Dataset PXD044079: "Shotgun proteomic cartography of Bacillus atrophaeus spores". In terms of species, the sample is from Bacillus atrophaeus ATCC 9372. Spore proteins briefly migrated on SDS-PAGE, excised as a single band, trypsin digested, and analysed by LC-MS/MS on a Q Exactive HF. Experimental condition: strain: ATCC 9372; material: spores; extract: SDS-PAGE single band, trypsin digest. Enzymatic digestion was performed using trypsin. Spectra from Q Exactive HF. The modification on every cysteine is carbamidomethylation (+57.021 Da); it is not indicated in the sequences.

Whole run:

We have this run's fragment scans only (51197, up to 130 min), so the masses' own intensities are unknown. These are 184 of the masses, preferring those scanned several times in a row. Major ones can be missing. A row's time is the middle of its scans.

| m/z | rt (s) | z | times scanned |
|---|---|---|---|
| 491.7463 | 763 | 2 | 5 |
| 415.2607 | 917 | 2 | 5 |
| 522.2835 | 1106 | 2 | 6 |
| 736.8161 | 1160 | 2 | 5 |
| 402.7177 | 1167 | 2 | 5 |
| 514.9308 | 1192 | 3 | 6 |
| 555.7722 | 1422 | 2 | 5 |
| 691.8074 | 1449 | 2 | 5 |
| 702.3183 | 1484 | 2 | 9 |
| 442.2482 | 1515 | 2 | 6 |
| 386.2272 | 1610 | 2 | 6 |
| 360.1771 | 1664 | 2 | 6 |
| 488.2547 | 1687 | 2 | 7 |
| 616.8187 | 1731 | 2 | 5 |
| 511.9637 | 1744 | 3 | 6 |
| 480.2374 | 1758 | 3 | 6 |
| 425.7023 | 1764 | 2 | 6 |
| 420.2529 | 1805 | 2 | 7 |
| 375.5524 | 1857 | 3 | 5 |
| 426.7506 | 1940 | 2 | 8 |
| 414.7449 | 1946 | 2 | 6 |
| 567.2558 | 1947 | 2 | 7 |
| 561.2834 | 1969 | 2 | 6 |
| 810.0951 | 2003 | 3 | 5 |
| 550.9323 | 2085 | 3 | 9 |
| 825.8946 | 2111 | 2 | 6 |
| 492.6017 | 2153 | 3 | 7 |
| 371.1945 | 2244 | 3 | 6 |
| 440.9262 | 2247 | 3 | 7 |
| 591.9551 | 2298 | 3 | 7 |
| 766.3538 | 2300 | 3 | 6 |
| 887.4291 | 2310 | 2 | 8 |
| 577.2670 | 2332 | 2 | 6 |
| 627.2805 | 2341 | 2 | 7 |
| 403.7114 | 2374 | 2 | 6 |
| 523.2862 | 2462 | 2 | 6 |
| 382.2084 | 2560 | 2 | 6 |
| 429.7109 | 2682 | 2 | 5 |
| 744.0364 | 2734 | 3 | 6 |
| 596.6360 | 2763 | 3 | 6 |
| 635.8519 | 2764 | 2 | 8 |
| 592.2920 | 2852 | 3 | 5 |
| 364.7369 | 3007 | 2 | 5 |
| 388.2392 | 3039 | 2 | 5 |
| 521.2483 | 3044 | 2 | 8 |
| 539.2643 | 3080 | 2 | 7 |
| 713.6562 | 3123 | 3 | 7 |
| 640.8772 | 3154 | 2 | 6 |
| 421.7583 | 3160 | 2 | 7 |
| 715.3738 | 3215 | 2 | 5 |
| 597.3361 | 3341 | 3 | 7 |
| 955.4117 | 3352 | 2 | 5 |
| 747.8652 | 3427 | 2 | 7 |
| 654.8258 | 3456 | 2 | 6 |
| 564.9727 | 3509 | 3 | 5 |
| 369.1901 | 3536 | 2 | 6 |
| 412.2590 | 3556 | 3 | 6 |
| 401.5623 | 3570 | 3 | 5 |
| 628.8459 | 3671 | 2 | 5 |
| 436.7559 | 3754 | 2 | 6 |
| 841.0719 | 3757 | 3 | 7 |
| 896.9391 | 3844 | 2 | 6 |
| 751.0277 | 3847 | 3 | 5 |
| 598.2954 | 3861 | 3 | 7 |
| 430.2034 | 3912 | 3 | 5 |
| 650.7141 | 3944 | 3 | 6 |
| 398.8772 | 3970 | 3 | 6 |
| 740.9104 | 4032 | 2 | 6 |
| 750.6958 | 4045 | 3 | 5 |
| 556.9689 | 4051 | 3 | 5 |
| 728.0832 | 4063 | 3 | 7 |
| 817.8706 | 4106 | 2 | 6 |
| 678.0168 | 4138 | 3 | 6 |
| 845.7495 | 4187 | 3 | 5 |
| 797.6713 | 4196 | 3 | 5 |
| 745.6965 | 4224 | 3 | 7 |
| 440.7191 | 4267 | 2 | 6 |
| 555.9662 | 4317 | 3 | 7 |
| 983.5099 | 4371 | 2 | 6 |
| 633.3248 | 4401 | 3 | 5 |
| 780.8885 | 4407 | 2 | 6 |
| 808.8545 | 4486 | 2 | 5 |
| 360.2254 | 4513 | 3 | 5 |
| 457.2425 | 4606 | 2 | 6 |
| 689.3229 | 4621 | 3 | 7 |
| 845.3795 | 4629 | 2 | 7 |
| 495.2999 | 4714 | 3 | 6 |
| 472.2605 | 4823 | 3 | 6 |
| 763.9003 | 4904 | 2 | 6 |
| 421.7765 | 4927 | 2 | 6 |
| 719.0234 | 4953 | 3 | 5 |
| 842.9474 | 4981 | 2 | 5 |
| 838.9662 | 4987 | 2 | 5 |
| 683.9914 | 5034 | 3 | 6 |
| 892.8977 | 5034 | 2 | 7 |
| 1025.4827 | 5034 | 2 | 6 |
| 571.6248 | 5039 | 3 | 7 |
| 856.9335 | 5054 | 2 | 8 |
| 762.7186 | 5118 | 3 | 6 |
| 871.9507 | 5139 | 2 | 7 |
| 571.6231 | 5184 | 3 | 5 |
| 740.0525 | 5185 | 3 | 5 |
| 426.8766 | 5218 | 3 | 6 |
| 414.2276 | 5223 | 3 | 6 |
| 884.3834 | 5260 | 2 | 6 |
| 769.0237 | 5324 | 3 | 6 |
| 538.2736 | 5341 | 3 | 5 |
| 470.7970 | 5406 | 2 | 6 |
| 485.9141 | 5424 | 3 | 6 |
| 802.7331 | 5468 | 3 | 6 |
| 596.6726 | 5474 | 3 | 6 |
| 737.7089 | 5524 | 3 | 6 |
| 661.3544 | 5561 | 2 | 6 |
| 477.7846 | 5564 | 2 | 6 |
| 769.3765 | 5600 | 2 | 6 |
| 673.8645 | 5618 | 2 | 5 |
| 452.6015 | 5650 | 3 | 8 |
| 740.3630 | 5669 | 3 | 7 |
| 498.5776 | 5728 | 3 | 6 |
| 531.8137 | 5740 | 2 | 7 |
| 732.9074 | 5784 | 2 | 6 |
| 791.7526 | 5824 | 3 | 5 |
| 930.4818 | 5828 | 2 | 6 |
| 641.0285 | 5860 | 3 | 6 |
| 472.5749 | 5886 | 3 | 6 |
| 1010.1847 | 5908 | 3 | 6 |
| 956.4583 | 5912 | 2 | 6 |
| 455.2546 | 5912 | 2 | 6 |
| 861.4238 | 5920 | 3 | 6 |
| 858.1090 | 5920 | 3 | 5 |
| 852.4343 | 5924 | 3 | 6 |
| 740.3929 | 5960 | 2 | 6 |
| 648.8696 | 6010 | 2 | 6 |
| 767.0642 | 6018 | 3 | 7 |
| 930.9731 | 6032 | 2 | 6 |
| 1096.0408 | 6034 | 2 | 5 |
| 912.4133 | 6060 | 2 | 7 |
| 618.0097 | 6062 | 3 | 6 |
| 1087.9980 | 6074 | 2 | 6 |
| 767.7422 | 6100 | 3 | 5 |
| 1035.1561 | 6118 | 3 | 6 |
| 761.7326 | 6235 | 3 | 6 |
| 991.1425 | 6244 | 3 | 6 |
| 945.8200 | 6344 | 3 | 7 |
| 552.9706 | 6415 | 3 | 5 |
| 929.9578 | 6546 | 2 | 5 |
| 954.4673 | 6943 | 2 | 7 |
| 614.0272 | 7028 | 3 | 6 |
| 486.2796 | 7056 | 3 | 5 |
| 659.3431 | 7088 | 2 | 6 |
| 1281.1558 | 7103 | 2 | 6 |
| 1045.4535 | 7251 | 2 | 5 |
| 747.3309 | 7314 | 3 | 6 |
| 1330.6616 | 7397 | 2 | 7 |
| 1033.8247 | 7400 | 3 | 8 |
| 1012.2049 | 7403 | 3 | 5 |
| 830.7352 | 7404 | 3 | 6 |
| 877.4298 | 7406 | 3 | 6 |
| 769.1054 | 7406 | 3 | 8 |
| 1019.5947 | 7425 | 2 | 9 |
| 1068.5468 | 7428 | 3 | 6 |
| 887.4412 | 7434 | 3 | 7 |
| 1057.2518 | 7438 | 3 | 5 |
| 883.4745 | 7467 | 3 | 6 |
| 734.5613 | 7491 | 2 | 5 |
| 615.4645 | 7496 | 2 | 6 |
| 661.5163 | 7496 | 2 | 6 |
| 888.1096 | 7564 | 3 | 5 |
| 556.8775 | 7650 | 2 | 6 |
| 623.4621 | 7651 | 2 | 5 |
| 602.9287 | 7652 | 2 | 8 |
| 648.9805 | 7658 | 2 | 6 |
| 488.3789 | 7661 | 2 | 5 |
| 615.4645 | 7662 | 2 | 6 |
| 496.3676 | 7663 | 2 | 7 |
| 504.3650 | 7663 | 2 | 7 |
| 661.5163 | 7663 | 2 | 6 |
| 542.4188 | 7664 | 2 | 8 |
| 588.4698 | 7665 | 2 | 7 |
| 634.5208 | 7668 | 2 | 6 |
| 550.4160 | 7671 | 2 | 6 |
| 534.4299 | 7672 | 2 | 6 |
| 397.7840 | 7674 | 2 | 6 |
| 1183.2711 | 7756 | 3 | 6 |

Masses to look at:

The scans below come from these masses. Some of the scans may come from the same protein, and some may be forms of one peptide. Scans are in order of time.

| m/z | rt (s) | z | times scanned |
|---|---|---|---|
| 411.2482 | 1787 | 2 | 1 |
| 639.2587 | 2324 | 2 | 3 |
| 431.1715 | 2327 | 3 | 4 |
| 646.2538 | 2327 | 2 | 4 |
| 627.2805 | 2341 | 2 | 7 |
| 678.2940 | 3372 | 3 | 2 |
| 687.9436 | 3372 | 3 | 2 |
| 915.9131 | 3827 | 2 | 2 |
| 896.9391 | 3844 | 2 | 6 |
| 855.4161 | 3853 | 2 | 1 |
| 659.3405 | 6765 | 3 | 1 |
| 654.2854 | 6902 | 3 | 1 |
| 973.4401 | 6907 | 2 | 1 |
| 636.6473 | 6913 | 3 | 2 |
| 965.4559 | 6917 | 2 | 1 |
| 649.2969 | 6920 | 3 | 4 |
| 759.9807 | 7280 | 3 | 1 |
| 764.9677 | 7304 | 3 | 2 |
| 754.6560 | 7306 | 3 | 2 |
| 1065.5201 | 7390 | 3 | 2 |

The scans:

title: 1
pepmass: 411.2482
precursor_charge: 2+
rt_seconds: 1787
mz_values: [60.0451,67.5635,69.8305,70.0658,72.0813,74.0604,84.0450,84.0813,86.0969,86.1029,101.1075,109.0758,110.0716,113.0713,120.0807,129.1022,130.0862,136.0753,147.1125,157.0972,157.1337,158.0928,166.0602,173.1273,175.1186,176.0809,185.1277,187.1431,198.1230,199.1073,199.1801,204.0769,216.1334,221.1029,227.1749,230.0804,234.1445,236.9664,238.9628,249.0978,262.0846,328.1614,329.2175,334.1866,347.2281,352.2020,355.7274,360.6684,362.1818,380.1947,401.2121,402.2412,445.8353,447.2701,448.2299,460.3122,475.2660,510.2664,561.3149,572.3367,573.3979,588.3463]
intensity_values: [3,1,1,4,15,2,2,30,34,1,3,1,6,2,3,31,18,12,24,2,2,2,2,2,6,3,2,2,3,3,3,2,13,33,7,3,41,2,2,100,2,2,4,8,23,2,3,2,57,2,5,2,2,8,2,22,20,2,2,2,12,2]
Ions assigned: y1 +K = 147.1125, y2 +S = 234.1445, y3 +L = 347.2281, y4 +L = 460.3122, y5 +I = 573.3979, y6++ +H = 355.7274, b2 +[Glu->pyro-Glu]-EH = 249.0978, b3 +I = 362.1818, b4 +L = 475.2660, b5 +L = 588.3463, y1-H2O = 129.1022, y1-NH3 = 130.0862, y2-H2O = 216.1334, y3-H2O = 329.2175, a1 = 84.0450, a2 = 221.1029, a3 = 334.1866, a4 = 447.2701, p-H2O++ = 402.2412, IL-CO internal = 199.1801, IL internal = 227.1749, immonium S = 60.0451, immonium K-NH3 = 84.0813, immonium L/I = 86.0969, immonium K = 101.1075, immonium H = 110.0716
Proposed peptide: [Glu->pyro-Glu]-EHILLSK, probability 0.90
Source protein: Elongation factor Tu (tuf, A0ABN3ZL50)

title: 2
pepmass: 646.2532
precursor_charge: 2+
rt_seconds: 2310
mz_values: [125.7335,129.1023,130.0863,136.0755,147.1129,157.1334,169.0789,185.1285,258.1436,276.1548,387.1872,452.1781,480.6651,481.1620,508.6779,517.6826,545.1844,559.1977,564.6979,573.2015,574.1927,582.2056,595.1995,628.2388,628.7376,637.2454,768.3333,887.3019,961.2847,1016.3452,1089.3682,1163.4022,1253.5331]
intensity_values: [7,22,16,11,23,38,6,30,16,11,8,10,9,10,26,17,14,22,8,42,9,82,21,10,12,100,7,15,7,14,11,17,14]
Ions assigned: y1 +K = 147.1129, y2 +E = 276.1548, y6 = 768.3333, b2 +AL = 185.1285, b6 = 595.1995, b8 +EY = 887.3019, b9 +E = 1016.3452, y1-H2O = 129.1023, y1-NH3 = 130.0863, y2-H2O = 258.1436, y3-H2O = 387.1872, y9-H2O = 1089.3682, y9-H2O++ = 545.1844, a2 = 157.1334, p-H2O++ = 637.2454, immonium Y = 136.0755
Proposed peptide: ALEGDAEYEEK and a calcium ion in place of two protons (+37.947 Da), position not fixed by the fragments, probability 0.90
Source protein: Elongation factor Tu (tuf, A0ABN3ZL50)

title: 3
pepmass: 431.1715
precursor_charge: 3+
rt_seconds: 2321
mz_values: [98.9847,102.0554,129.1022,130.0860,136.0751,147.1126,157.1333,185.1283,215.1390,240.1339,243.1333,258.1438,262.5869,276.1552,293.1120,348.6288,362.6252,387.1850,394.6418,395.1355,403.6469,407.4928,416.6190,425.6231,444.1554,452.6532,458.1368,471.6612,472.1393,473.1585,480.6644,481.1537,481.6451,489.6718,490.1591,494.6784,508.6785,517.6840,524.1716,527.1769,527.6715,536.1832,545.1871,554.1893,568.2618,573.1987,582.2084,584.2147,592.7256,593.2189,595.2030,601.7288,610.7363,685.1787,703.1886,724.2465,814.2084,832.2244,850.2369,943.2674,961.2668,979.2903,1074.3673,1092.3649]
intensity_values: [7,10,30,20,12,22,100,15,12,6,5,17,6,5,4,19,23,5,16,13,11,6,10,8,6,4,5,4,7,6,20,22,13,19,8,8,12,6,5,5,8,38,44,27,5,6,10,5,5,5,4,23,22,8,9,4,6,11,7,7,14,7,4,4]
The same neutral mass as scan 2, at another charge and at about the same time. A modification may sit on another residue here, which would move the fragments between the two sites. Recurring here: that scan's b2, b6, y1 and y2.
Ions assigned: y1 +K = 147.1126, y2 +E = 276.1552, y4 +YE = 568.2618, y8++ = 489.6718, y9++ +E = 554.1893, y10++ +L = 610.7363, y10+++ = 407.4928, b2 +AL = 185.1283, b5 +EGD[Cation:Ca] = 524.1716, b6 +A = 595.2030, b7 +E = 724.2465, y1-H2O = 129.1022, y1-NH3 = 130.0860, y2-H2O = 258.1438, y3-H2O = 387.1850, y8-H2O++ = 480.6644, y8-NH3++ = 481.1537, y9-H2O++ = 545.1871, y10-H2O++ = 601.7288, a2 = 157.1333, LE-CO internal = 215.1390, LE internal = 243.1333, EY internal = 293.1120, immonium E = 102.0554, immonium Y = 136.0751
Proposed peptide: ALEGDAEYEEK and a calcium ion in place of two protons (+37.947 Da), position not fixed by the fragments, probability 0.90
Source protein: Elongation factor Tu (tuf, A0ABN3ZL50)

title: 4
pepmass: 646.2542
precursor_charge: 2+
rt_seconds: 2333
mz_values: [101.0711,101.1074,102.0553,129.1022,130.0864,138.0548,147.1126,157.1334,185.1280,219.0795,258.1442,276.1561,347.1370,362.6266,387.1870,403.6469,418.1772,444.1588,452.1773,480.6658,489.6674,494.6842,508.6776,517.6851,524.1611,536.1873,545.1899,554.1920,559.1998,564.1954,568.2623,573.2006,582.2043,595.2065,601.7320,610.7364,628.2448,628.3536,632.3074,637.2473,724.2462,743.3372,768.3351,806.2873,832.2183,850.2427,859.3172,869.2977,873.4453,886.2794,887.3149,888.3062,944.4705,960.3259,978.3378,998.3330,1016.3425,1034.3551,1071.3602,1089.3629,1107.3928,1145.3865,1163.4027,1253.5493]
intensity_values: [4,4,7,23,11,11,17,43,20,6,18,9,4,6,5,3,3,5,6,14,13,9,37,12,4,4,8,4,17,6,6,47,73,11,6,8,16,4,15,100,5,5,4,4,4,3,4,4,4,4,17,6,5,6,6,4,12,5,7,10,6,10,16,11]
Same neutral mass as scan 3, in a different charge state and at about the same time. The peaks in common include scan 3's b6, b7, y1, y2, y4, y8++, y9++ and y10++.
Ions assigned: y1 +K = 147.1126, y2 +E = 276.1561, y4 +YE = 568.2623, y6 +AE = 768.3351, y8 +GD[Cation:Ca] = 978.3378, y8++ = 489.6674, y9 +E = 1107.3928, y9++ = 554.1920, y10++ +L = 610.7364, b2 +AL = 185.1280, b5 +EGD[Cation:Ca] = 524.1611, b6 +A = 595.2065, b7 +E = 724.2462, b8 +Y = 887.3149, b9 +E = 1016.3425, b10 +E = 1145.3865, y1-H2O = 129.1022, y1-NH3 = 130.0864, y2-H2O = 258.1442, y3-H2O = 387.1870, y8-H2O = 960.3259, y8-H2O++ = 480.6658, y9-H2O = 1089.3629, y9-H2O++ = 545.1899, y10-H2O++ = 601.7320, b8-H2O = 869.2977, b9-H2O = 998.3330, a2 = 157.1334, a8 = 859.3172, p-H2O++ = 637.2473, immonium K = 101.1074, immonium E = 102.0553
Proposed peptide: ALEGDAEYEEK plus a calcium ion in place of two protons (+37.947 Da), site not determined, probability 0.90
Source protein: Elongation factor Tu (tuf, A0ABN3ZL50)

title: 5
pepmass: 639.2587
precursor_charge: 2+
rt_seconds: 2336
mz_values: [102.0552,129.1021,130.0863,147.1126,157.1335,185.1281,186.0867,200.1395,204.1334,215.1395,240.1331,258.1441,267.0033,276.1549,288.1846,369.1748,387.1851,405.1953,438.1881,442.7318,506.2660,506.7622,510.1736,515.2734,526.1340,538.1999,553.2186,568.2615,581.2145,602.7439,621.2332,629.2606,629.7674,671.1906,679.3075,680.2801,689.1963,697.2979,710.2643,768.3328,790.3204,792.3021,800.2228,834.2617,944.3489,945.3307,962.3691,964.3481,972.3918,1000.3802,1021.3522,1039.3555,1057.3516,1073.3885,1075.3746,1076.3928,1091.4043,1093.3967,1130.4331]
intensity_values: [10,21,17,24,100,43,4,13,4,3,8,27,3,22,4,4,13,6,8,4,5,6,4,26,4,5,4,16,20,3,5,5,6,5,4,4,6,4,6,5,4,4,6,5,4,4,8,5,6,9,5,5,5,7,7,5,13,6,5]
Against scan 2, the neutral mass is about 13.99 Da lighter. Shared peaks include scan 2's b2, y1, y2 and y6. Moved by the same mass: scan 2's b6 to 581.2145.
Ions assigned: y1 +K = 147.1126, y2 +E = 276.1549, y3 +E = 405.1953, y4 +Y = 568.2615, y5 +E = 697.2979, y6 +A = 768.3328, y8 +GD[Cation:Al] = 964.3481, y9 +E = 1093.3967, b2 +AL = 185.1281, b5 +EGD[Cation:Al] = 510.1736, b6 +A = 581.2145, b7 +E = 710.2643, y1-H2O = 129.1021, y1-NH3 = 130.0863, y2-H2O = 258.1441, y3-H2O = 387.1851, y5-NH3 = 680.2801, y9-H2O = 1075.3746, y9-H2O++ = 538.1999, a2 = 157.1335, a6 = 553.2186, immonium E = 102.0552
Proposed peptide: ALEGDAEYEEK and an aluminium ion in place of three protons (+23.958 Da), position not fixed by the fragments, probability 0.90
Source protein: Elongation factor Tu (tuf, A0ABN3ZL50)

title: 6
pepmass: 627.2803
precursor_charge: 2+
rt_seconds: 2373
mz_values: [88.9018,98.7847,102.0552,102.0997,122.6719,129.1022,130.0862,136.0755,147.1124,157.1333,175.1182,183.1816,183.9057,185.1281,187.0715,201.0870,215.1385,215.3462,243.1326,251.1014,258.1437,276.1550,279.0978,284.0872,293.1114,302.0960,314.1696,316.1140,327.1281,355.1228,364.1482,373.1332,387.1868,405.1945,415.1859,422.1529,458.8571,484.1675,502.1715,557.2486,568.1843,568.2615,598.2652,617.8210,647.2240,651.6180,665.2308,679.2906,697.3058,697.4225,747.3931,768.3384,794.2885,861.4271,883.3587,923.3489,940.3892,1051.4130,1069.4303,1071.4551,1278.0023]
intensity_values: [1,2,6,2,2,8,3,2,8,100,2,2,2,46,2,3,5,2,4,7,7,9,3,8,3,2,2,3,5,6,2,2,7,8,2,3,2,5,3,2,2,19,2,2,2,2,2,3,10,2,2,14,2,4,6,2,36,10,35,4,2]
Relative to scan 5, this peptide measures about 23.96 Da lighter. Shared peaks include that scan's b2, y1, y2, y3, y4, y5 and y6. Shifted by that mass: that scan's b6 to 557.2486, y8 to 940.3892, y9 to 1069.4303.
Ions assigned: y1 +K = 147.1124, y2 +E = 276.1550, y3 +E = 405.1945, y4 +Y = 568.2615, y5 +E = 697.3058, y6 +A = 768.3384, y7 +D = 883.3587, y8 +G = 940.3892, y9 +E = 1069.4303, b2 +AL = 185.1281, b3 +E = 314.1696, b6 +GDA = 557.2486, y1-H2O = 129.1022, y1-NH3 = 130.0862, y2-H2O = 258.1437, y3-H2O = 387.1868, y5-H2O = 679.2906, y8-NH3 = 923.3489, y9-H2O = 1051.4130, a2 = 157.1333, EG internal = 187.0715, AE internal = 201.0870, LE-CO internal = 215.1385, LE internal = 243.1326, EGD-H2O internal = 284.0872, EY internal = 293.1114, EGD internal = 302.0960, DAE internal = 316.1140, AEY internal = 364.1482, EGDA internal = 373.1332, EYE internal = 422.1529, immonium E = 102.0552, immonium Y = 136.0755
Proposed peptide: ALEGDAEYEEK, probability 0.99
Source protein: Elongation factor Tu (tuf, A0ABN3ZL50)

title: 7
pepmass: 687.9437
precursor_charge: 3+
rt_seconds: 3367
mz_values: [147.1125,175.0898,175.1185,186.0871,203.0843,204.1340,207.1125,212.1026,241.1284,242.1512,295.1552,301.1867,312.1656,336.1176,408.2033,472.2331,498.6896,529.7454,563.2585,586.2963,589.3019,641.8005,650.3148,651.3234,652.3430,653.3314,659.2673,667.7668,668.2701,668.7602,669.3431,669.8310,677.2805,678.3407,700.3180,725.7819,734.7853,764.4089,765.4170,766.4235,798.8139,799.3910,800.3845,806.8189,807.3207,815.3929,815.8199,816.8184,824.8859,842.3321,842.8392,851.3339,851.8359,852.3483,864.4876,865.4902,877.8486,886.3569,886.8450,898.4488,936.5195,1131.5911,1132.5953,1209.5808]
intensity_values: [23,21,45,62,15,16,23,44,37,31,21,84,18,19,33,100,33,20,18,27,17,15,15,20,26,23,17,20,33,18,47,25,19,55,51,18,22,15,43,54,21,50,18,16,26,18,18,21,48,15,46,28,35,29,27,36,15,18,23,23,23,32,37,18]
Ions assigned: y1 +R = 175.1185, y4 +ERE = 589.3019, y4++ = 295.1552, y6 +PE = 815.3929, y6++ = 408.2033, y8++ +GA = 472.2331, y9++ +D = 529.7454, y10++ +I = 586.2963, y11++ +Q = 650.3148, y13++ +YD[Cation:Fe] = 815.8199, y14++ +A = 851.3339, y11-NH3++ = 641.8005, y12-NH3++ = 725.7819, y13-H2O++ = 806.8189, y14-H2O++ = 842.3321, b3-H2O = 212.1026, y13-H2O++ isotope = 807.3207, y14++ isotope = 851.8359
Proposed peptide: GTAMAYDQIDGAPEERER and an iron(III) ion in place of three protons (+52.911 Da), position not fixed by the fragments, probability 0.90
Source protein: Elongation factor Tu (tuf, A0ABN3ZL50)

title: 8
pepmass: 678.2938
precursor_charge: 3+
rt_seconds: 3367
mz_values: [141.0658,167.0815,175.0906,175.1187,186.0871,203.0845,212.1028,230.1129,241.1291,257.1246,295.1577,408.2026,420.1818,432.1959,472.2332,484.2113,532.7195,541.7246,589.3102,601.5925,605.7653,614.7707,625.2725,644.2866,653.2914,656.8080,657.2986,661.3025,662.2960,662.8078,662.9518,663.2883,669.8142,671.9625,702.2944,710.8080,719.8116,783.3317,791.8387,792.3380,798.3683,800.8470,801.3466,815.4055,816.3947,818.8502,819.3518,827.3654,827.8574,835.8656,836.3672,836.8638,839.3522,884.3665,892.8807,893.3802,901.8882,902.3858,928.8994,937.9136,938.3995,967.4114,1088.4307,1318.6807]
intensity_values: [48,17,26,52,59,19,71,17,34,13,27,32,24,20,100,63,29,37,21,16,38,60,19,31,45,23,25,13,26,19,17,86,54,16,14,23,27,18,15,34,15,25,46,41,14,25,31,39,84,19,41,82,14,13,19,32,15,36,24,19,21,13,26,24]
Compared with scan 7, this peptide measures about 28.95 Da lighter. Shared peaks include that scan's y1, y4, y4++, y6, y6++ and y8++. Shifted by that mass, divided by the ion's charge: scan 7's y13++ to 801.3466, y14++ to 836.8638.
Ions assigned: y1 +R = 175.1187, y4 +ERE = 589.3102, y4++ = 295.1577, y6 +PE = 815.4055, y6++ = 408.2026, y8++ +GA = 472.2332, y9++ +D[Cation:Al] = 541.7246, y11++ +QI = 662.2960, y12++ +D = 719.8116, y13++ +Y = 801.3466, y14++ +A = 836.8638, y15++ +M = 902.3858, y16++ +A = 937.9136, b3 +GTA = 230.1129, b5 +MA = 432.1959, y6-NH3 = 798.3683, y9-H2O++ = 532.7195, y11-H2O++ = 653.2914, y12-H2O++ = 710.8080, y13-H2O++ = 792.3380, y14-H2O++ = 827.8574, y15-H2O++ = 893.3802, y16-H2O++ = 928.8994, b2-H2O = 141.0658, b3-H2O = 212.1028, AM-CO internal = 175.0906, AM internal = 203.0845
Proposed peptide: GTAMAYDQIDGAPEERER plus an aluminium ion in place of three protons (+23.958 Da), site not determined, probability 0.90
Source protein: Elongation factor Tu (tuf, A0ABN3ZL50)

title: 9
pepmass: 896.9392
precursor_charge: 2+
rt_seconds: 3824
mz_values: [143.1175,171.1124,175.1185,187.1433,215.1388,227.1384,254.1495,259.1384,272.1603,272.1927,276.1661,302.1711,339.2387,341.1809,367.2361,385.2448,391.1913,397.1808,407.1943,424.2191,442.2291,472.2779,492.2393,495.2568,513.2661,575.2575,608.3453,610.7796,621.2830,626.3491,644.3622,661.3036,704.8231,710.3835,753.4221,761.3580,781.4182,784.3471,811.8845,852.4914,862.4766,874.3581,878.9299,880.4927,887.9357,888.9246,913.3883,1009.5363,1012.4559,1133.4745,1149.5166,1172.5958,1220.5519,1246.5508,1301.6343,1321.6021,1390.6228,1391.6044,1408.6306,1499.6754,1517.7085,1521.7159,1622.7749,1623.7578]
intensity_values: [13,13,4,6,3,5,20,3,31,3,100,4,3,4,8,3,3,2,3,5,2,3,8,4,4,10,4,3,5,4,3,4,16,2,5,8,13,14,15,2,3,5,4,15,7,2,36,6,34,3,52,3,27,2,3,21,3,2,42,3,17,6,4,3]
Ions assigned: y1 +R = 175.1185, y2 +T = 276.1661, y3 +D = 391.1913, y4 +T = 492.2393, y5 +E = 621.2830, y6 +Y = 784.3471, y7 +E = 913.3883, y8 +V = 1012.4559, y9 +H = 1149.5166, y9++ = 575.2575, y10 +A = 1220.5519, y10++ = 610.7796, y11 +T = 1321.6021, y11++ = 661.3036, y12 +S = 1408.6306, y12++ = 704.8231, y13 +I = 1521.7159, y13++ = 761.3580, y14 +T = 1622.7749, y14++ = 811.8845, b2 +GI = 171.1124, b3 +T = 272.1603, b4 +I = 385.2448, b5 +S = 472.2779, b7 +TA = 644.3622, b8 +H = 781.4182, b9 +V = 880.4927, b10 +E = 1009.5363, b11 +Y = 1172.5958, b12 +E = 1301.6343, b14 +TD = 1517.7085, y2-NH3 = 259.1384, y12-H2O = 1390.6228, y12-NH3 = 1391.6044, b3-H2O = 254.1495, b4-H2O = 367.2361, b7-H2O = 626.3491, b9-H2O = 862.4766, a2 = 143.1175, a8 = 753.4221, a9 = 852.4914, p-H2O++ = 887.9357, IT-CO internal = 187.1433, IT internal = 215.1388, TIS internal = 302.1711, STAH internal = 397.1808
Proposed peptide: GITISTAHVEYETDTR, probability 0.99
Source protein: Elongation factor Tu (tuf, A0ABN3ZL50)

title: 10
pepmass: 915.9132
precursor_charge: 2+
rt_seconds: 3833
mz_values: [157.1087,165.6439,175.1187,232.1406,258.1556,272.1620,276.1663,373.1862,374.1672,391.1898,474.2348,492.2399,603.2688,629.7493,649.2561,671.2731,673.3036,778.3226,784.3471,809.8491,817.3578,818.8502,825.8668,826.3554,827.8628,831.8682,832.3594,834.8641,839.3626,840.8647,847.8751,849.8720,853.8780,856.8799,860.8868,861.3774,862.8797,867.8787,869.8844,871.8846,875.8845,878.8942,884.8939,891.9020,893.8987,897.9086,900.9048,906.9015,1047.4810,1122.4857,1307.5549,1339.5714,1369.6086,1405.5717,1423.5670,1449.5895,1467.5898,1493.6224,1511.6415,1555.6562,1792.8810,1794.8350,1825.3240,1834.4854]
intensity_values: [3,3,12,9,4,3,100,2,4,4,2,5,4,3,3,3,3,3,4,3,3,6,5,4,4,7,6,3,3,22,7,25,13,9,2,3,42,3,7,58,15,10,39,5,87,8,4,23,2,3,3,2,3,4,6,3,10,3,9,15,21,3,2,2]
Ions assigned: y1 +R = 175.1187, y2 +T = 276.1663, y3 +D = 391.1898, y4 +T = 492.2399, y6 +YE = 784.3471, y10++ = 629.7493, b3 +GIT = 272.1620, b10 = 1047.4810, b12 +YE = 1339.5714, b14 +TD = 1555.6562, b14++ = 778.3226, y1-H2O = 157.1087, y2-H2O = 258.1556, y3-H2O = 373.1862, y3-NH3 = 374.1672, y4-H2O = 474.2348, y5-H2O = 603.2688, y11-H2O++ = 671.2731, y15-NH3++ = 878.8942, p-H2O++ = 906.9015
Proposed peptide: GITISTAHVEYETDTR with a calcium ion in place of two protons (+37.947 Da); the site is not settled, probability 0.40 / something unlisted, probability 0.60
Source protein: Elongation factor Tu (tuf, A0ABN3ZL50), if the peptide is right

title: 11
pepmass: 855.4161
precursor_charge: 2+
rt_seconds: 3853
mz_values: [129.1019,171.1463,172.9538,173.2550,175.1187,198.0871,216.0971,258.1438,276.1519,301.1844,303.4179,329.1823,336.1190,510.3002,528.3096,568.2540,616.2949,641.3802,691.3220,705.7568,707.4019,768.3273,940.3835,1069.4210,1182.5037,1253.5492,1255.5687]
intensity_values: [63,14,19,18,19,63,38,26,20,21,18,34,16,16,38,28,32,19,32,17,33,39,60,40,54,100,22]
Relative to scan 6, this peptide measures about 456.27 Da heavier. Recurring here: scan 6's y2, y4, y6, y8 and y9.
Ions assigned: y2 +EK = 276.1519, y4 +YE = 568.2540, y6 +AE = 768.3273, y8 +GD = 940.3835, y9 +E = 1069.4210, y10 +L = 1182.5037, y11 +A = 1253.5492, y12++ +K = 691.3220, b3 +GSA = 216.0971, b4 +L = 329.1823, b6 +KA = 528.3096, b7 +L = 641.3802, y1-H2O = 129.1019, y2-H2O = 258.1438, b3-H2O = 198.0871, b6-H2O = 510.3002, a4 = 301.1844
Proposed peptide: GSALKALEGDAEYEEK, probability 0.99
Source protein: Elongation factor Tu (tuf, A0ABN3ZL50)

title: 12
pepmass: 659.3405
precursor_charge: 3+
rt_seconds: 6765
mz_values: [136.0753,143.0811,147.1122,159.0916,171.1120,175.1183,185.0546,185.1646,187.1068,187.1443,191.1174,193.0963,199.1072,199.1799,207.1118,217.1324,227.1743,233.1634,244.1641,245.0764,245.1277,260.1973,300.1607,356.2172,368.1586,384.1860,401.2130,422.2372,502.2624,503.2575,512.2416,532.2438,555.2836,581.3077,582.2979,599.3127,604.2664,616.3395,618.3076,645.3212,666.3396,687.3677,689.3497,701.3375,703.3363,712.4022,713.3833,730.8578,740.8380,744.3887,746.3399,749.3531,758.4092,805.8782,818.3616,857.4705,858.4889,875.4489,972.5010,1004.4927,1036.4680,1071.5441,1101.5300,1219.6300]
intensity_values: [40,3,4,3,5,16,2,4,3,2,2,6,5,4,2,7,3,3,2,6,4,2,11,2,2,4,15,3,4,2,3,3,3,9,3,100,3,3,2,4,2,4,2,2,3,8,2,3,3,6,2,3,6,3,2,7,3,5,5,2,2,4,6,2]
Ions assigned: y1 +R = 175.1183, y3 +PE = 401.2130, y4 +T = 502.2624, y5 +P = 599.3127, y5++ = 300.1607, y6 +I = 712.4022, y7 +Y = 875.4489, y8 +E = 1004.4927, y11++ +AVD = 645.3212, b2 +IL = 227.1743, b3 +E = 356.2172, b5 +LM[Oxidation] = 616.3395, b6 +A = 687.3677, b7 +A = 758.4092, b8 +V = 857.4705, b9 +D = 972.5010, b10 +E = 1101.5300, y3-NH3 = 384.1860, y5-H2O = 581.3077, a2 = 199.1799, AA internal = 143.0811, AV internal = 171.1120, PT internal = 199.1072, DE internal = 245.0764, immonium Y = 136.0753
Proposed peptide: ILELM[Oxidation]AAVDEYIPTPER, probability 0.99
Source protein: Elongation factor Tu (tuf, A0ABN3ZL50)

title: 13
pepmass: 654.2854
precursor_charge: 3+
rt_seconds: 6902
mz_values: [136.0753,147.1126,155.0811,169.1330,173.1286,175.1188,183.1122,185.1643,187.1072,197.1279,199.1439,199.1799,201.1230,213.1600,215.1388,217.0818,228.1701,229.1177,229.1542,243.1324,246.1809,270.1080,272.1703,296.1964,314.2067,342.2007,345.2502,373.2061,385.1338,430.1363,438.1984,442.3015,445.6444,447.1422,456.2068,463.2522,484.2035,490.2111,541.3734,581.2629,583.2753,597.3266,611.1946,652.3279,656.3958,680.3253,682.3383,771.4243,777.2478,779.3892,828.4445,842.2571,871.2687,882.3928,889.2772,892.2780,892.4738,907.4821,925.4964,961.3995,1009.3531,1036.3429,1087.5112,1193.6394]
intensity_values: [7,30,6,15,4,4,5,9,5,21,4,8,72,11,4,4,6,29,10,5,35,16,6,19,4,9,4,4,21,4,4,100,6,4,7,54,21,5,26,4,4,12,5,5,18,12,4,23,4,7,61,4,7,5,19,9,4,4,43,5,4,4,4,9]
Ions assigned: y1 +K = 147.1126, y2 +V = 246.1809, y3 +V = 345.2502, y3++ = 173.1286, y4 +P = 442.3015, y5 +V = 541.3734, y6 +D = 656.3958, y7 +D = 771.4243, y8 +G = 828.4445, y9 +P = 925.4964, y9++ = 463.2522, b2 +DL = 229.1177, b3 +L = 342.2007, b7 = 889.2772, b8 +F = 1036.3429, y2-H2O = 228.1701, y2-NH3 = 229.1542, y9-H2O = 907.4821, b7-H2O = 871.2687, a2 = 201.1230, a3 = 314.2067, PG internal = 155.0811, VP-CO internal = 169.1330, VP internal = 197.1279, VV internal = 199.1439, PGD internal = 270.1080, VPV internal = 296.1964, PGDD internal = 385.1338, PGDDV internal = 484.2035, immonium Y = 136.0753
Proposed peptide: DLLSEYDFPGDDVPVVK plus an iron(III) ion in place of three protons (+52.911 Da), site not determined, probability 0.90
Source protein: Elongation factor Tu (tuf, A0ABN3ZL50)

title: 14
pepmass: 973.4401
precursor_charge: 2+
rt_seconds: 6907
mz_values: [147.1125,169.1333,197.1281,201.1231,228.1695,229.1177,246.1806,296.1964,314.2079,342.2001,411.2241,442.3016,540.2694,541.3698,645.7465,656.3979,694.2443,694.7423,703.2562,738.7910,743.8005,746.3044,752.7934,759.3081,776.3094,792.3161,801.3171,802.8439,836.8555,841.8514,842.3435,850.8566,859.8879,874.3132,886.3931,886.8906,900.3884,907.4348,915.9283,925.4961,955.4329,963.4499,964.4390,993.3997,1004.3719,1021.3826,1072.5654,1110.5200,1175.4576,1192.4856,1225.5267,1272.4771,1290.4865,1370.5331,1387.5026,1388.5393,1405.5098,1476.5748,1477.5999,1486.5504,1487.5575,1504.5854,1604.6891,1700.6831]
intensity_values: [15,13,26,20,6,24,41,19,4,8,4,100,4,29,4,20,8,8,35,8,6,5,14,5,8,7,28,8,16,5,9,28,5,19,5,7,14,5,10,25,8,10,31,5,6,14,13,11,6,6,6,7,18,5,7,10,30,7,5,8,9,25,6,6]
Against scan 13, this peptide measures about 14.97 Da lighter. The peaks in common include scan 13's b2, b3, y1, y2, y4, y5, y6 and y9. Shifted by that mass: scan 13's b7 to 874.3132, b8 to 1021.3826.
Ions assigned: y1 +K = 147.1125, y2 +V = 246.1806, y4 +PV = 442.3016, y5 +V = 541.3698, y6 +D = 656.3979, y9 +PGD = 925.4961, y10 +F = 1072.5654, y11 +D[Cation:Ca] = 1225.5267, y14 +SEY = 1604.6891, y14++ = 802.8439, y16++ +LL = 915.9283, b2 +DL = 229.1177, b3 +L = 342.2001, b7 = 874.3132, b8 +F = 1021.3826, b10 +PG = 1175.4576, b11 +D = 1290.4865, b12 +D = 1405.5098, b13 +V = 1504.5854, b15 +PV = 1700.6831, y2-H2O = 228.1695, b4-H2O = 411.2241, b5-H2O = 540.2694, b11-H2O = 1272.4771, b12-H2O = 1387.5026, b13-H2O = 1486.5504, a2 = 201.1231, a3 = 314.2079, a13 = 1476.5748, p-H2O++ = 964.4390, VP-CO internal = 169.1333, VP internal = 197.1281, VPV internal = 296.1964, b13-H2O isotope = 1487.5575
Proposed peptide: DLLSEYDFPGDDVPVVK with a calcium ion in place of two protons (+37.947 Da); the site is not settled, probability 0.90
Source protein: Elongation factor Tu (tuf, A0ABN3ZL50)

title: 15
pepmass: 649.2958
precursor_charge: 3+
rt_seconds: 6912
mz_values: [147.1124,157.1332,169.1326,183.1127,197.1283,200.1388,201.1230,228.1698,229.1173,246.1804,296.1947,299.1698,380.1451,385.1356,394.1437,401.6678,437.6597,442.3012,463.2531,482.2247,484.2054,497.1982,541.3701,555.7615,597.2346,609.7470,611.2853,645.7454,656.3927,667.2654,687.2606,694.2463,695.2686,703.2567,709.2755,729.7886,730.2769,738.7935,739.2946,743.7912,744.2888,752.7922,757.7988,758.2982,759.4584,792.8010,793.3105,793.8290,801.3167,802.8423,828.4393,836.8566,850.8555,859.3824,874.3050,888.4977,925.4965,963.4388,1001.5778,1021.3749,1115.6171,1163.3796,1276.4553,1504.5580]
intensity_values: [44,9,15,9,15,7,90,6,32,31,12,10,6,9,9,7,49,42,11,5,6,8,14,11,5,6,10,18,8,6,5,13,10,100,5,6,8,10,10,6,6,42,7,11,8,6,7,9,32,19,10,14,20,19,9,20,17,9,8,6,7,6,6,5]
The same neutral mass as scan 14, in a different charge state and at about the same time. A modification may sit on another residue here, which would move the fragments between the two sites. Recurring here: scan 14's b13, y1, y2, y4, y5, y6, y9 and y14++.
Ions assigned: y1 +K = 147.1124, y2 +V = 246.1804, y4 +PV = 442.3012, y5 +V = 541.3701, y6 +D = 656.3927, y8 +GD = 828.4393, y9 +P = 925.4965, y9++ = 463.2531, y14++ = 802.8423, y15++ +L = 859.3824, b2 +DL = 229.1173, b7 = 874.3050, b8 +F = 1021.3749, b13 = 1504.5580, y2-H2O = 228.1698, y14-H2O++ = 793.8290, a2 = 201.1230, VPV internal = 296.1947, PGDD internal = 385.1356, PGDDV internal = 484.2054
Proposed peptide: DLLSEYDFPGDDVPVVK, carrying a calcium ion in place of two protons (+37.947 Da) at an undetermined site, probability 0.90
Source protein: Elongation factor Tu (tuf, A0ABN3ZL50)

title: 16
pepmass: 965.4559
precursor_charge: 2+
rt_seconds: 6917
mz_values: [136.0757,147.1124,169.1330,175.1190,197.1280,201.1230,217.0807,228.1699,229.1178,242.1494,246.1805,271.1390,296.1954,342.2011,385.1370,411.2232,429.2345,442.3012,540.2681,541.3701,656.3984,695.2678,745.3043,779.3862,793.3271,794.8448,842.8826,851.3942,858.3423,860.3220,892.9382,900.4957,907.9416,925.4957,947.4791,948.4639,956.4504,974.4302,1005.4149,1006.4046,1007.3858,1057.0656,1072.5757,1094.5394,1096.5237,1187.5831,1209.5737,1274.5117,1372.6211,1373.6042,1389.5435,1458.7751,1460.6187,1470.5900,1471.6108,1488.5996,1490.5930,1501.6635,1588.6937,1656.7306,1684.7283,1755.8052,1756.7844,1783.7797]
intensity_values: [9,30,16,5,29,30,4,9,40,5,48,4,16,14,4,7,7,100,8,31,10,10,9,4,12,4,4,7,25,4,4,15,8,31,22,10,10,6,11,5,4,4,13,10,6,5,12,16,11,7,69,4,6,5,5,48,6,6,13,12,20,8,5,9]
Relative to scan 15, the neutral mass is about 15.97 Da lighter. Shared peaks include that scan's b2, y1, y2, y4, y5, y6 and y9. Moved by the same mass, divided by the ion's charge: that scan's b7 to 858.3423, b8 to 1005.4149, b13 to 1488.5996, y15++ to 851.3942.
Ions assigned: y1 +K = 147.1124, y2 +V = 246.1805, y4 +PV = 442.3012, y5 +V = 541.3701, y6 +D = 656.3984, y9 +PGD = 925.4957, y10 +F = 1072.5757, y11 +D[Cation:Na] = 1209.5737, y12 +Y = 1372.6211, y13 +E = 1501.6635, y14 +S = 1588.6937, y15++ +L = 851.3942, y16++ +L = 907.9416, b2 +DL = 229.1178, b3 +L = 342.2011, b4 +S = 429.2345, b7 +EYD[Cation:Na] = 858.3423, b8 +F = 1005.4149, b11 +PGD = 1274.5117, b12 +D = 1389.5435, b13 +V = 1488.5996, b15 +PV = 1684.7283, b16 +V = 1783.7797, y2-H2O = 228.1699, y15-NH3++ = 842.8826, b4-H2O = 411.2232, b5-H2O = 540.2681, b13-H2O = 1470.5900, a2 = 201.1230, a13 = 1460.6187, a15 = 1656.7306, a16 = 1755.8052, p-H2O++ = 956.4504, VP-CO internal = 169.1330, VP internal = 197.1280, SE internal = 217.0807, VPV internal = 296.1954, PGDD internal = 385.1370, immonium Y = 136.0757
Proposed peptide: DLLSEYDFPGDDVPVVK plus a sodium ion in place of a proton (+21.982 Da), site not determined, probability 0.90
Source protein: Elongation factor Tu (tuf, A0ABN3ZL50)

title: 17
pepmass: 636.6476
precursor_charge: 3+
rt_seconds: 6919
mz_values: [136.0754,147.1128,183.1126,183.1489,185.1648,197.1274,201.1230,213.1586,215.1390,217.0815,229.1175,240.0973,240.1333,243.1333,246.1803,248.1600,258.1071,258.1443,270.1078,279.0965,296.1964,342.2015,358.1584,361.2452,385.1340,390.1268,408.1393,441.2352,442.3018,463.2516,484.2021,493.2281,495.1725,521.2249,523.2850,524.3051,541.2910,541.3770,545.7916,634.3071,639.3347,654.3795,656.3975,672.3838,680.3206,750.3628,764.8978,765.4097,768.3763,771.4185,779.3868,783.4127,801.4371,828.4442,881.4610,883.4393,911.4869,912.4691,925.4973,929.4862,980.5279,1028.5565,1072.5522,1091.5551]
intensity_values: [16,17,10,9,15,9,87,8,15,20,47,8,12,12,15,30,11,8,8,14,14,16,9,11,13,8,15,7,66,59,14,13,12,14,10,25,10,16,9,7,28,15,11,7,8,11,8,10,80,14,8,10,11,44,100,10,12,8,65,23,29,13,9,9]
Compared with scan 16, the neutral mass is about 21.98 Da lighter. Recurring here: that scan's b2, b3, y1, y2, y4, y6 and y9.
Ions assigned: y1 +K = 147.1128, y2 +V = 246.1803, y4 +PV = 442.3018, y6 +DV = 656.3975, y7 +D = 771.4185, y8 +G = 828.4442, y9 +P = 925.4973, y9++ = 463.2516, b2 +DL = 229.1175, b3 +L = 342.2015, a2 = 201.1230, PGD internal = 270.1078, VPV internal = 296.1964, PGDD internal = 385.1340, EYD-H2O internal = 390.1268, EYD internal = 408.1393, PGDDV internal = 484.2021, LSEY internal = 493.2281, SEYD internal = 495.1725, immonium Y = 136.0754
Proposed peptide: DLLSEYDFPGDDVPVVK, probability 0.99
Source protein: Elongation factor Tu (tuf, A0ABN3ZL50)
Probably mixed in: EKSLTLEQVIEDYITK [z=3] - y2 = 248.1600, b2 = 258.1443, y3 = 361.2452, y4 = 524.3051, y5 = 639.3347, y6 = 768.3763, b7 = 801.4371, y7 = 881.4610, b8 = 929.4862, y8 = 980.5279, b9 = 1028.5565

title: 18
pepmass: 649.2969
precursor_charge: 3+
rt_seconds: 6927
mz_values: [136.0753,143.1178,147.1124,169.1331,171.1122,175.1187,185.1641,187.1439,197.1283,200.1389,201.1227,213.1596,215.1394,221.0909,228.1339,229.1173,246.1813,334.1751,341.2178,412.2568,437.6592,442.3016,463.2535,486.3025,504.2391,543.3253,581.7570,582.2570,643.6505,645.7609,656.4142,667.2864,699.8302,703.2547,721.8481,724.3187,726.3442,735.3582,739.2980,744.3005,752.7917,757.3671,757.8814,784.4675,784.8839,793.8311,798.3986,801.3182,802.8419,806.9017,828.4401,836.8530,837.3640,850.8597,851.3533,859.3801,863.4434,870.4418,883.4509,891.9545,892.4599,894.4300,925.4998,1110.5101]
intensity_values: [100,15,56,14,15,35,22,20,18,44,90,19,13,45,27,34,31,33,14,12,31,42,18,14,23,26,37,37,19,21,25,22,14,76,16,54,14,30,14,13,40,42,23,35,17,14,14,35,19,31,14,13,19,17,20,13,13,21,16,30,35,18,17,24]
Ions assigned: y1 +K = 147.1124, y2 +V = 246.1813, y4 +PV = 442.3016, y8 = 828.4401, y9 +P = 925.4998, y9++ = 463.2535, y14++ = 802.8419, y15++ +L = 859.3801, b2 +DL = 229.1173, y14-H2O++ = 793.8311, y15-NH3++ = 850.8597, a2 = 201.1227, immonium Y = 136.0753
Proposed peptide: DLLSEYDFPGDDVPVVK, carrying a calcium ion in place of two protons (+37.947 Da) at an undetermined site, probability 0.40 / something unlisted, probability 0.60
Source protein: Elongation factor Tu (tuf, A0ABN3ZL50), if the peptide is right

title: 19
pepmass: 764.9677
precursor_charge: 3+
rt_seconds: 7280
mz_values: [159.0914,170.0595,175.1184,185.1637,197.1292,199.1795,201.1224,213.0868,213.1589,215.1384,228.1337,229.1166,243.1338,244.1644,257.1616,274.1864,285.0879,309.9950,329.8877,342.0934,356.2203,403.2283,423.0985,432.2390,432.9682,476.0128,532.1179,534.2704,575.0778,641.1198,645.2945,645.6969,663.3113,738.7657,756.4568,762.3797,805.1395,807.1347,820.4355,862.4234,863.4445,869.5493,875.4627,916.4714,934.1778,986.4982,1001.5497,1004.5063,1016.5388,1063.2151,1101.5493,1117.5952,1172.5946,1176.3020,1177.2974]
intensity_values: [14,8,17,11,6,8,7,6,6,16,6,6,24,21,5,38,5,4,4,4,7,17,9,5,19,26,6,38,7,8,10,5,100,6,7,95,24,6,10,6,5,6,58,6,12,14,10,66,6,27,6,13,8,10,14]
Ions assigned: y1 +R = 175.1184, y2 +V = 274.1864, y3 +E = 403.2283, y4 +M = 534.2704, y5 +E = 663.3113, y6 +V = 762.3797, y7 +L = 875.4627, y8 +E = 1004.5063, y9 +L = 1117.5952, b3 +CD[Cation:Fe]M[Oxidation] = 476.0128, b4 +V = 575.0778, b6 +DD = 805.1395, b7 +E = 934.1778, b8 +E = 1063.2151, b9 +L = 1176.3020, y2-NH3 = 257.1616, y5-H2O = 645.2945, y8-H2O = 986.4982, LV-CO internal = 185.1637, VE-CO internal = 201.1224, LV internal = 213.1589, EL-CO internal = 215.1384, VE internal = 229.1166, EL internal = 243.1338, b9 isotope = 1177.2974
Proposed peptide: CDM[Oxidation]VDDEELLELVEMEVR with an iron(III) ion in place of three protons (+52.911 Da) (unlocalised), probability 0.90
Source protein: Elongation factor Tu (tuf, A0ABN3ZL50)

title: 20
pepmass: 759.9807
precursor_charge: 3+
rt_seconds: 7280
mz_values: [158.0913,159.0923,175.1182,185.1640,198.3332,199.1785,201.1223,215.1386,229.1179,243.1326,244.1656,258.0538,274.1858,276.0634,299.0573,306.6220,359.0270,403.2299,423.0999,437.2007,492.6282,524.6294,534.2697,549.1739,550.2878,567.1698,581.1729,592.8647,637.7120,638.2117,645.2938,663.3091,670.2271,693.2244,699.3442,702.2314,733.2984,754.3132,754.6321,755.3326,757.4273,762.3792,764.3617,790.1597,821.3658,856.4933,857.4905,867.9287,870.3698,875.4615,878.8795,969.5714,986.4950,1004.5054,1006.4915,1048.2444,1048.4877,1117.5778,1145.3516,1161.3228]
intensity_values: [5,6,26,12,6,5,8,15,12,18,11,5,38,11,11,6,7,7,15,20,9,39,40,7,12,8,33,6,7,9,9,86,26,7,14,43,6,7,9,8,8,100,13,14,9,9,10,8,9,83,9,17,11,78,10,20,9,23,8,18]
Compared with scan 19, this peptide measures about 14.96 Da lighter. The peaks in common include scan 19's y2, y3, y4, y5, y6, y7, y8 and y9. Shifted by that mass: that scan's b8 to 1048.2444, b9 to 1161.3228.
Ions assigned: y1 +R = 175.1182, y2 +V = 274.1858, y3 +E = 403.2299, y4 +M = 534.2697, y5 +E = 663.3091, y6 +V = 762.3792, y7 +L = 875.4615, y8 +E = 1004.5054, y9 +L = 1117.5778, y13++ = 821.3658, y14++ +D = 878.8795, b2 +CD = 276.0634, b3 +M[Oxidation] = 423.0999, b8 = 1048.2444, b9 +L = 1161.3228, y1-NH3 = 158.0913, y5-H2O = 645.2938, y8-H2O = 986.4950, y9-H2O++ = 550.2878, y12-NH3++ = 755.3326, y14-NH3++ = 870.3698, b2-H2O = 258.0538, VE-CO internal = 201.1223, LE-CO internal = 215.1386, VE internal = 229.1179, LE internal = 243.1326
Proposed peptide: CDM[Oxidation]VDDEELLELVEMEVR + a calcium ion in place of two protons (+37.947 Da) (site open), probability 0.90
Source protein: Elongation factor Tu (tuf, A0ABN3ZL50)

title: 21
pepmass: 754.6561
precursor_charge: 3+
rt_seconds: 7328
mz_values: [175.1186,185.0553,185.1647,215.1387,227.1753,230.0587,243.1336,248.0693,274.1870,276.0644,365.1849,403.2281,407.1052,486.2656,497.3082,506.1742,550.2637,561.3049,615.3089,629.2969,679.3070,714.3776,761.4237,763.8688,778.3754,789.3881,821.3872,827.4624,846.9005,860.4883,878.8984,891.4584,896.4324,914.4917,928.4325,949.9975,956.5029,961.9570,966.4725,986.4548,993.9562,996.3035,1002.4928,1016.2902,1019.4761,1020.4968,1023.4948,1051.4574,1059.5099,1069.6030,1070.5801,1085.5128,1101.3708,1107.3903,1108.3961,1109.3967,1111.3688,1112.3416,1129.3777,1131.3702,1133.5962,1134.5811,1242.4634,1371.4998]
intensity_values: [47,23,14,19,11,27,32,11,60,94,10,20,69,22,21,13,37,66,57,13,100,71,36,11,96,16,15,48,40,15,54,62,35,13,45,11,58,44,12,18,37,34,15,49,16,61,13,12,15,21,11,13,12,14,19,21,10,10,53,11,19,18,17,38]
Against scan 20, the neutral mass is about 15.97 Da lighter. Shared peaks include that scan's b2, y1, y2, y3 and y14++.
Ions assigned: y1 +R = 175.1186, y2 +V = 274.1870, y3 +E = 403.2281, y4 +M[Oxidation] = 550.2637, y5 +E = 679.3070, y6 +V = 778.3754, y7 +L = 891.4584, y8 +E = 1020.4968, y9 +L = 1133.5962, y12++ +E[Cation:Na]EL = 763.8688, y13++ +D = 821.3872, y14++ +D = 878.8984, y15++ +V = 928.4325, y16++ +M = 993.9562, y17++ +D = 1051.4574, b2 +CD = 276.0644, b3 +M = 407.1052, b4 +V = 506.1742, b8 = 1016.2902, b9 +L = 1129.3777, b10 +L = 1242.4634, b11 +E = 1371.4998, y4-CH4SO = 486.2656, y5-CH4SO = 615.3089, y6-CH4SO = 714.3776, y7-CH4SO = 827.4624, y8-CH4SO = 956.5029, y8-H2O = 1002.4928, y13-CH4SO++ = 789.3881, y14-CH4SO++ = 846.9005, y15-CH4SO++ = 896.4324, y16-CH4SO++ = 961.9570, b9-H2O = 1111.3688, a2 = 248.0693, EL-CO internal = 215.1387, LL internal = 227.1753, EL internal = 243.1336
Proposed peptide: CDMVDDEELLELVEM[Oxidation]EVR, carrying a sodium ion in place of a proton (+21.982 Da) at an undetermined site, probability 0.90
Source protein: Elongation factor Tu (tuf, A0ABN3ZL50)

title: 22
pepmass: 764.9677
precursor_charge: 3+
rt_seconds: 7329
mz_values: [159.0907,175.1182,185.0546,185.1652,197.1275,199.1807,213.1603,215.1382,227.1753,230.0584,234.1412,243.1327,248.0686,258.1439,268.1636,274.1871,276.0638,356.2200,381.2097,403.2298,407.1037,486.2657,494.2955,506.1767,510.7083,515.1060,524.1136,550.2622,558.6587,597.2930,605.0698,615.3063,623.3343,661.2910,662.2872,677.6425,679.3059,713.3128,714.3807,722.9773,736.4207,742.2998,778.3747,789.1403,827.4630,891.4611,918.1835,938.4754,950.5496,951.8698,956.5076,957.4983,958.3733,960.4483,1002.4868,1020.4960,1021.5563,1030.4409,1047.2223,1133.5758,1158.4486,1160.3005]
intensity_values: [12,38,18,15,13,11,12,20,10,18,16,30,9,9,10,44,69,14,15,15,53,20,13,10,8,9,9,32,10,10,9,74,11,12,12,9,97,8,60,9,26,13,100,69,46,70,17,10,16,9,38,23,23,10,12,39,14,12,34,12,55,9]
Same precursor as scan 19. A modification may sit on another residue here, which would move the fragments between the two sites. Recurring here: that scan's y1, y2 and y3.
Ions assigned: y1 +R = 175.1182, y2 +V = 274.1871, y3 +E = 403.2298, y4 +M[Oxidation] = 550.2622, y5 +E = 679.3059, y6 +V = 778.3747, y7 +L = 891.4611, y8 +E = 1020.4960, y9 +L = 1133.5758, b2 +CD = 276.0638, b3 +M = 407.1037, b4 +V = 506.1767, b6 +D[Cation:Fe]D = 789.1403, b7 +E = 918.1835, b8 +E = 1047.2223, b9 +L = 1160.3005, y4-CH4SO = 486.2657, y5-CH4SO = 615.3063, y5-H2O = 661.2910, y5-NH3 = 662.2872, y6-CH4SO = 714.3807, y7-CH4SO = 827.4630, y8-CH4SO = 956.5076, y8-H2O = 1002.4868, a2 = 248.0686, LV-CO internal = 185.1652, LL-CO internal = 199.1807, LV internal = 213.1603, EL-CO internal = 215.1382, LL internal = 227.1753, EL internal = 243.1327, ELL internal = 356.2200
Proposed peptide: CDMVDDEELLELVEM[Oxidation]EVR plus an iron(III) ion in place of three protons (+52.911 Da), site not determined, probability 0.90
Source protein: Elongation factor Tu (tuf, A0ABN3ZL50)

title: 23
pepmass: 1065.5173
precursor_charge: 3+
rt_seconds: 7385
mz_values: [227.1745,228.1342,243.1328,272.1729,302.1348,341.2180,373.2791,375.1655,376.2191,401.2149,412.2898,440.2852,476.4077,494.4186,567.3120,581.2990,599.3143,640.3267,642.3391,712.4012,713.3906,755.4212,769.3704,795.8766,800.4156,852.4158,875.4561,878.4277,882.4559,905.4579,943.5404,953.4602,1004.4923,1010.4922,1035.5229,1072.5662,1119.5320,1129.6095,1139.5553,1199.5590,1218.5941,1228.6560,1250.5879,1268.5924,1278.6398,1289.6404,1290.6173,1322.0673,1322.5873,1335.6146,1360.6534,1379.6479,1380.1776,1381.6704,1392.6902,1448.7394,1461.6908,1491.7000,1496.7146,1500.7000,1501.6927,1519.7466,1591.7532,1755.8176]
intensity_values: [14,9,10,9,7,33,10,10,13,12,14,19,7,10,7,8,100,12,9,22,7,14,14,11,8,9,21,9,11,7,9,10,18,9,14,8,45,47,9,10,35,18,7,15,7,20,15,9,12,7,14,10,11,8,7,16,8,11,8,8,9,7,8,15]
Against scan 12, the neutral mass is about 1218.53 Da heavier. Shared peaks include that scan's y3, y5, y6, y7 and y8.
Ions assigned: y3 +PER = 401.2149, y5 +PT = 599.3143, y6 +I = 712.4012, y7 +Y = 875.4561, y8 +E = 1004.4923, y9 +D = 1119.5320, y10 +V = 1218.5941, y11 +A = 1289.6404, y12 +A = 1360.6534, y13 +M = 1491.7000, b13 = 1461.6908, b14++ +E = 795.8766, b15++ +L = 852.4158, b17++ +MA = 953.4602, y5-H2O = 581.2990, y26-H2O++ = 1496.7146, b27-H2O++ = 1501.6927
Proposed peptide: ALEGDAEYEEKILELMAAVDEYIPTPER, probability 0.90
Source protein: Elongation factor Tu (tuf, A0ABN3ZL50)

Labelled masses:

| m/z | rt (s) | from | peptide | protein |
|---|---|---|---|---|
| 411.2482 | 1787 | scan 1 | [Glu->pyro-Glu]-EHILLSK | tuf |
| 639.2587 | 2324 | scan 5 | ALEGDAEYEEK with an aluminium ion in place of three protons (+23.958 Da) (unlocalised) | tuf |
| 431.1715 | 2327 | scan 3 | ALEGDAEYEEK + a calcium ion in place of two protons (+37.947 Da) (site open) | tuf |
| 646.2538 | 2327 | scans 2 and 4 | ALEGDAEYEEK with a calcium ion in place of two protons (+37.947 Da) (unlocalised) | tuf |
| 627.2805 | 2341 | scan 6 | ALEGDAEYEEK | tuf |
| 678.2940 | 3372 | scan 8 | GTAMAYDQIDGAPEERER with an aluminium ion in place of three protons (+23.958 Da); the site is not settled | tuf |
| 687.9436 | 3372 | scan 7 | GTAMAYDQIDGAPEERER + an iron(III) ion in place of three protons (+52.911 Da) (site open) | tuf |
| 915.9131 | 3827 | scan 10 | GITISTAHVEYETDTR with a calcium ion in place of two protons (+37.947 Da); the site is not settled (only a guess) | tuf, if the peptide is right |
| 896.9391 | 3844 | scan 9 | GITISTAHVEYETDTR | tuf |
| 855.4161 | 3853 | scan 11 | GSALKALEGDAEYEEK | tuf |
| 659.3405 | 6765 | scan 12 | ILELM[Oxidation]AAVDEYIPTPER | tuf |
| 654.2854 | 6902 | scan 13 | DLLSEYDFPGDDVPVVK plus an iron(III) ion in place of three protons (+52.911 Da), site not determined | tuf |
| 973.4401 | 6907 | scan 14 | DLLSEYDFPGDDVPVVK plus a calcium ion in place of two protons (+37.947 Da), site not determined | tuf |
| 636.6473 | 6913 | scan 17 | DLLSEYDFPGDDVPVVK | tuf |
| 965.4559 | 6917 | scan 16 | DLLSEYDFPGDDVPVVK plus a sodium ion in place of a proton (+21.982 Da), site not determined | tuf |
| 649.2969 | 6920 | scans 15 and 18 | DLLSEYDFPGDDVPVVK plus a calcium ion in place of two protons (+37.947 Da), site not determined | tuf |
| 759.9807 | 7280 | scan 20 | CDM[Oxidation]VDDEELLELVEMEVR plus a calcium ion in place of two protons (+37.947 Da), site not determined | tuf |
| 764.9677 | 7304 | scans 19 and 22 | CDMVDDEELLELVEM[Oxidation]EVR and an iron(III) ion in place of three protons (+52.911 Da), position not fixed by the fragments | tuf |
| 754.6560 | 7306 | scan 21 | CDMVDDEELLELVEM[Oxidation]EVR + a sodium ion in place of a proton (+21.982 Da) (site open) | tuf |
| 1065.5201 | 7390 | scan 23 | ALEGDAEYEEKILELMAAVDEYIPTPER | tuf |

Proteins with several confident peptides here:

- Scans 1, 2, 3, 4, 5, 6, 7, 8, 9, 11, 12, 13, 14, 15, 16, 17, 19, 20, 21, 22 and 23: 9 peptides of Elongation factor Tu (tuf, A0ABN3ZL50). These scans cover residues 43-76, 119-125 and 139-206 of its 396 residues. Scans 10 and 18 may belong here too.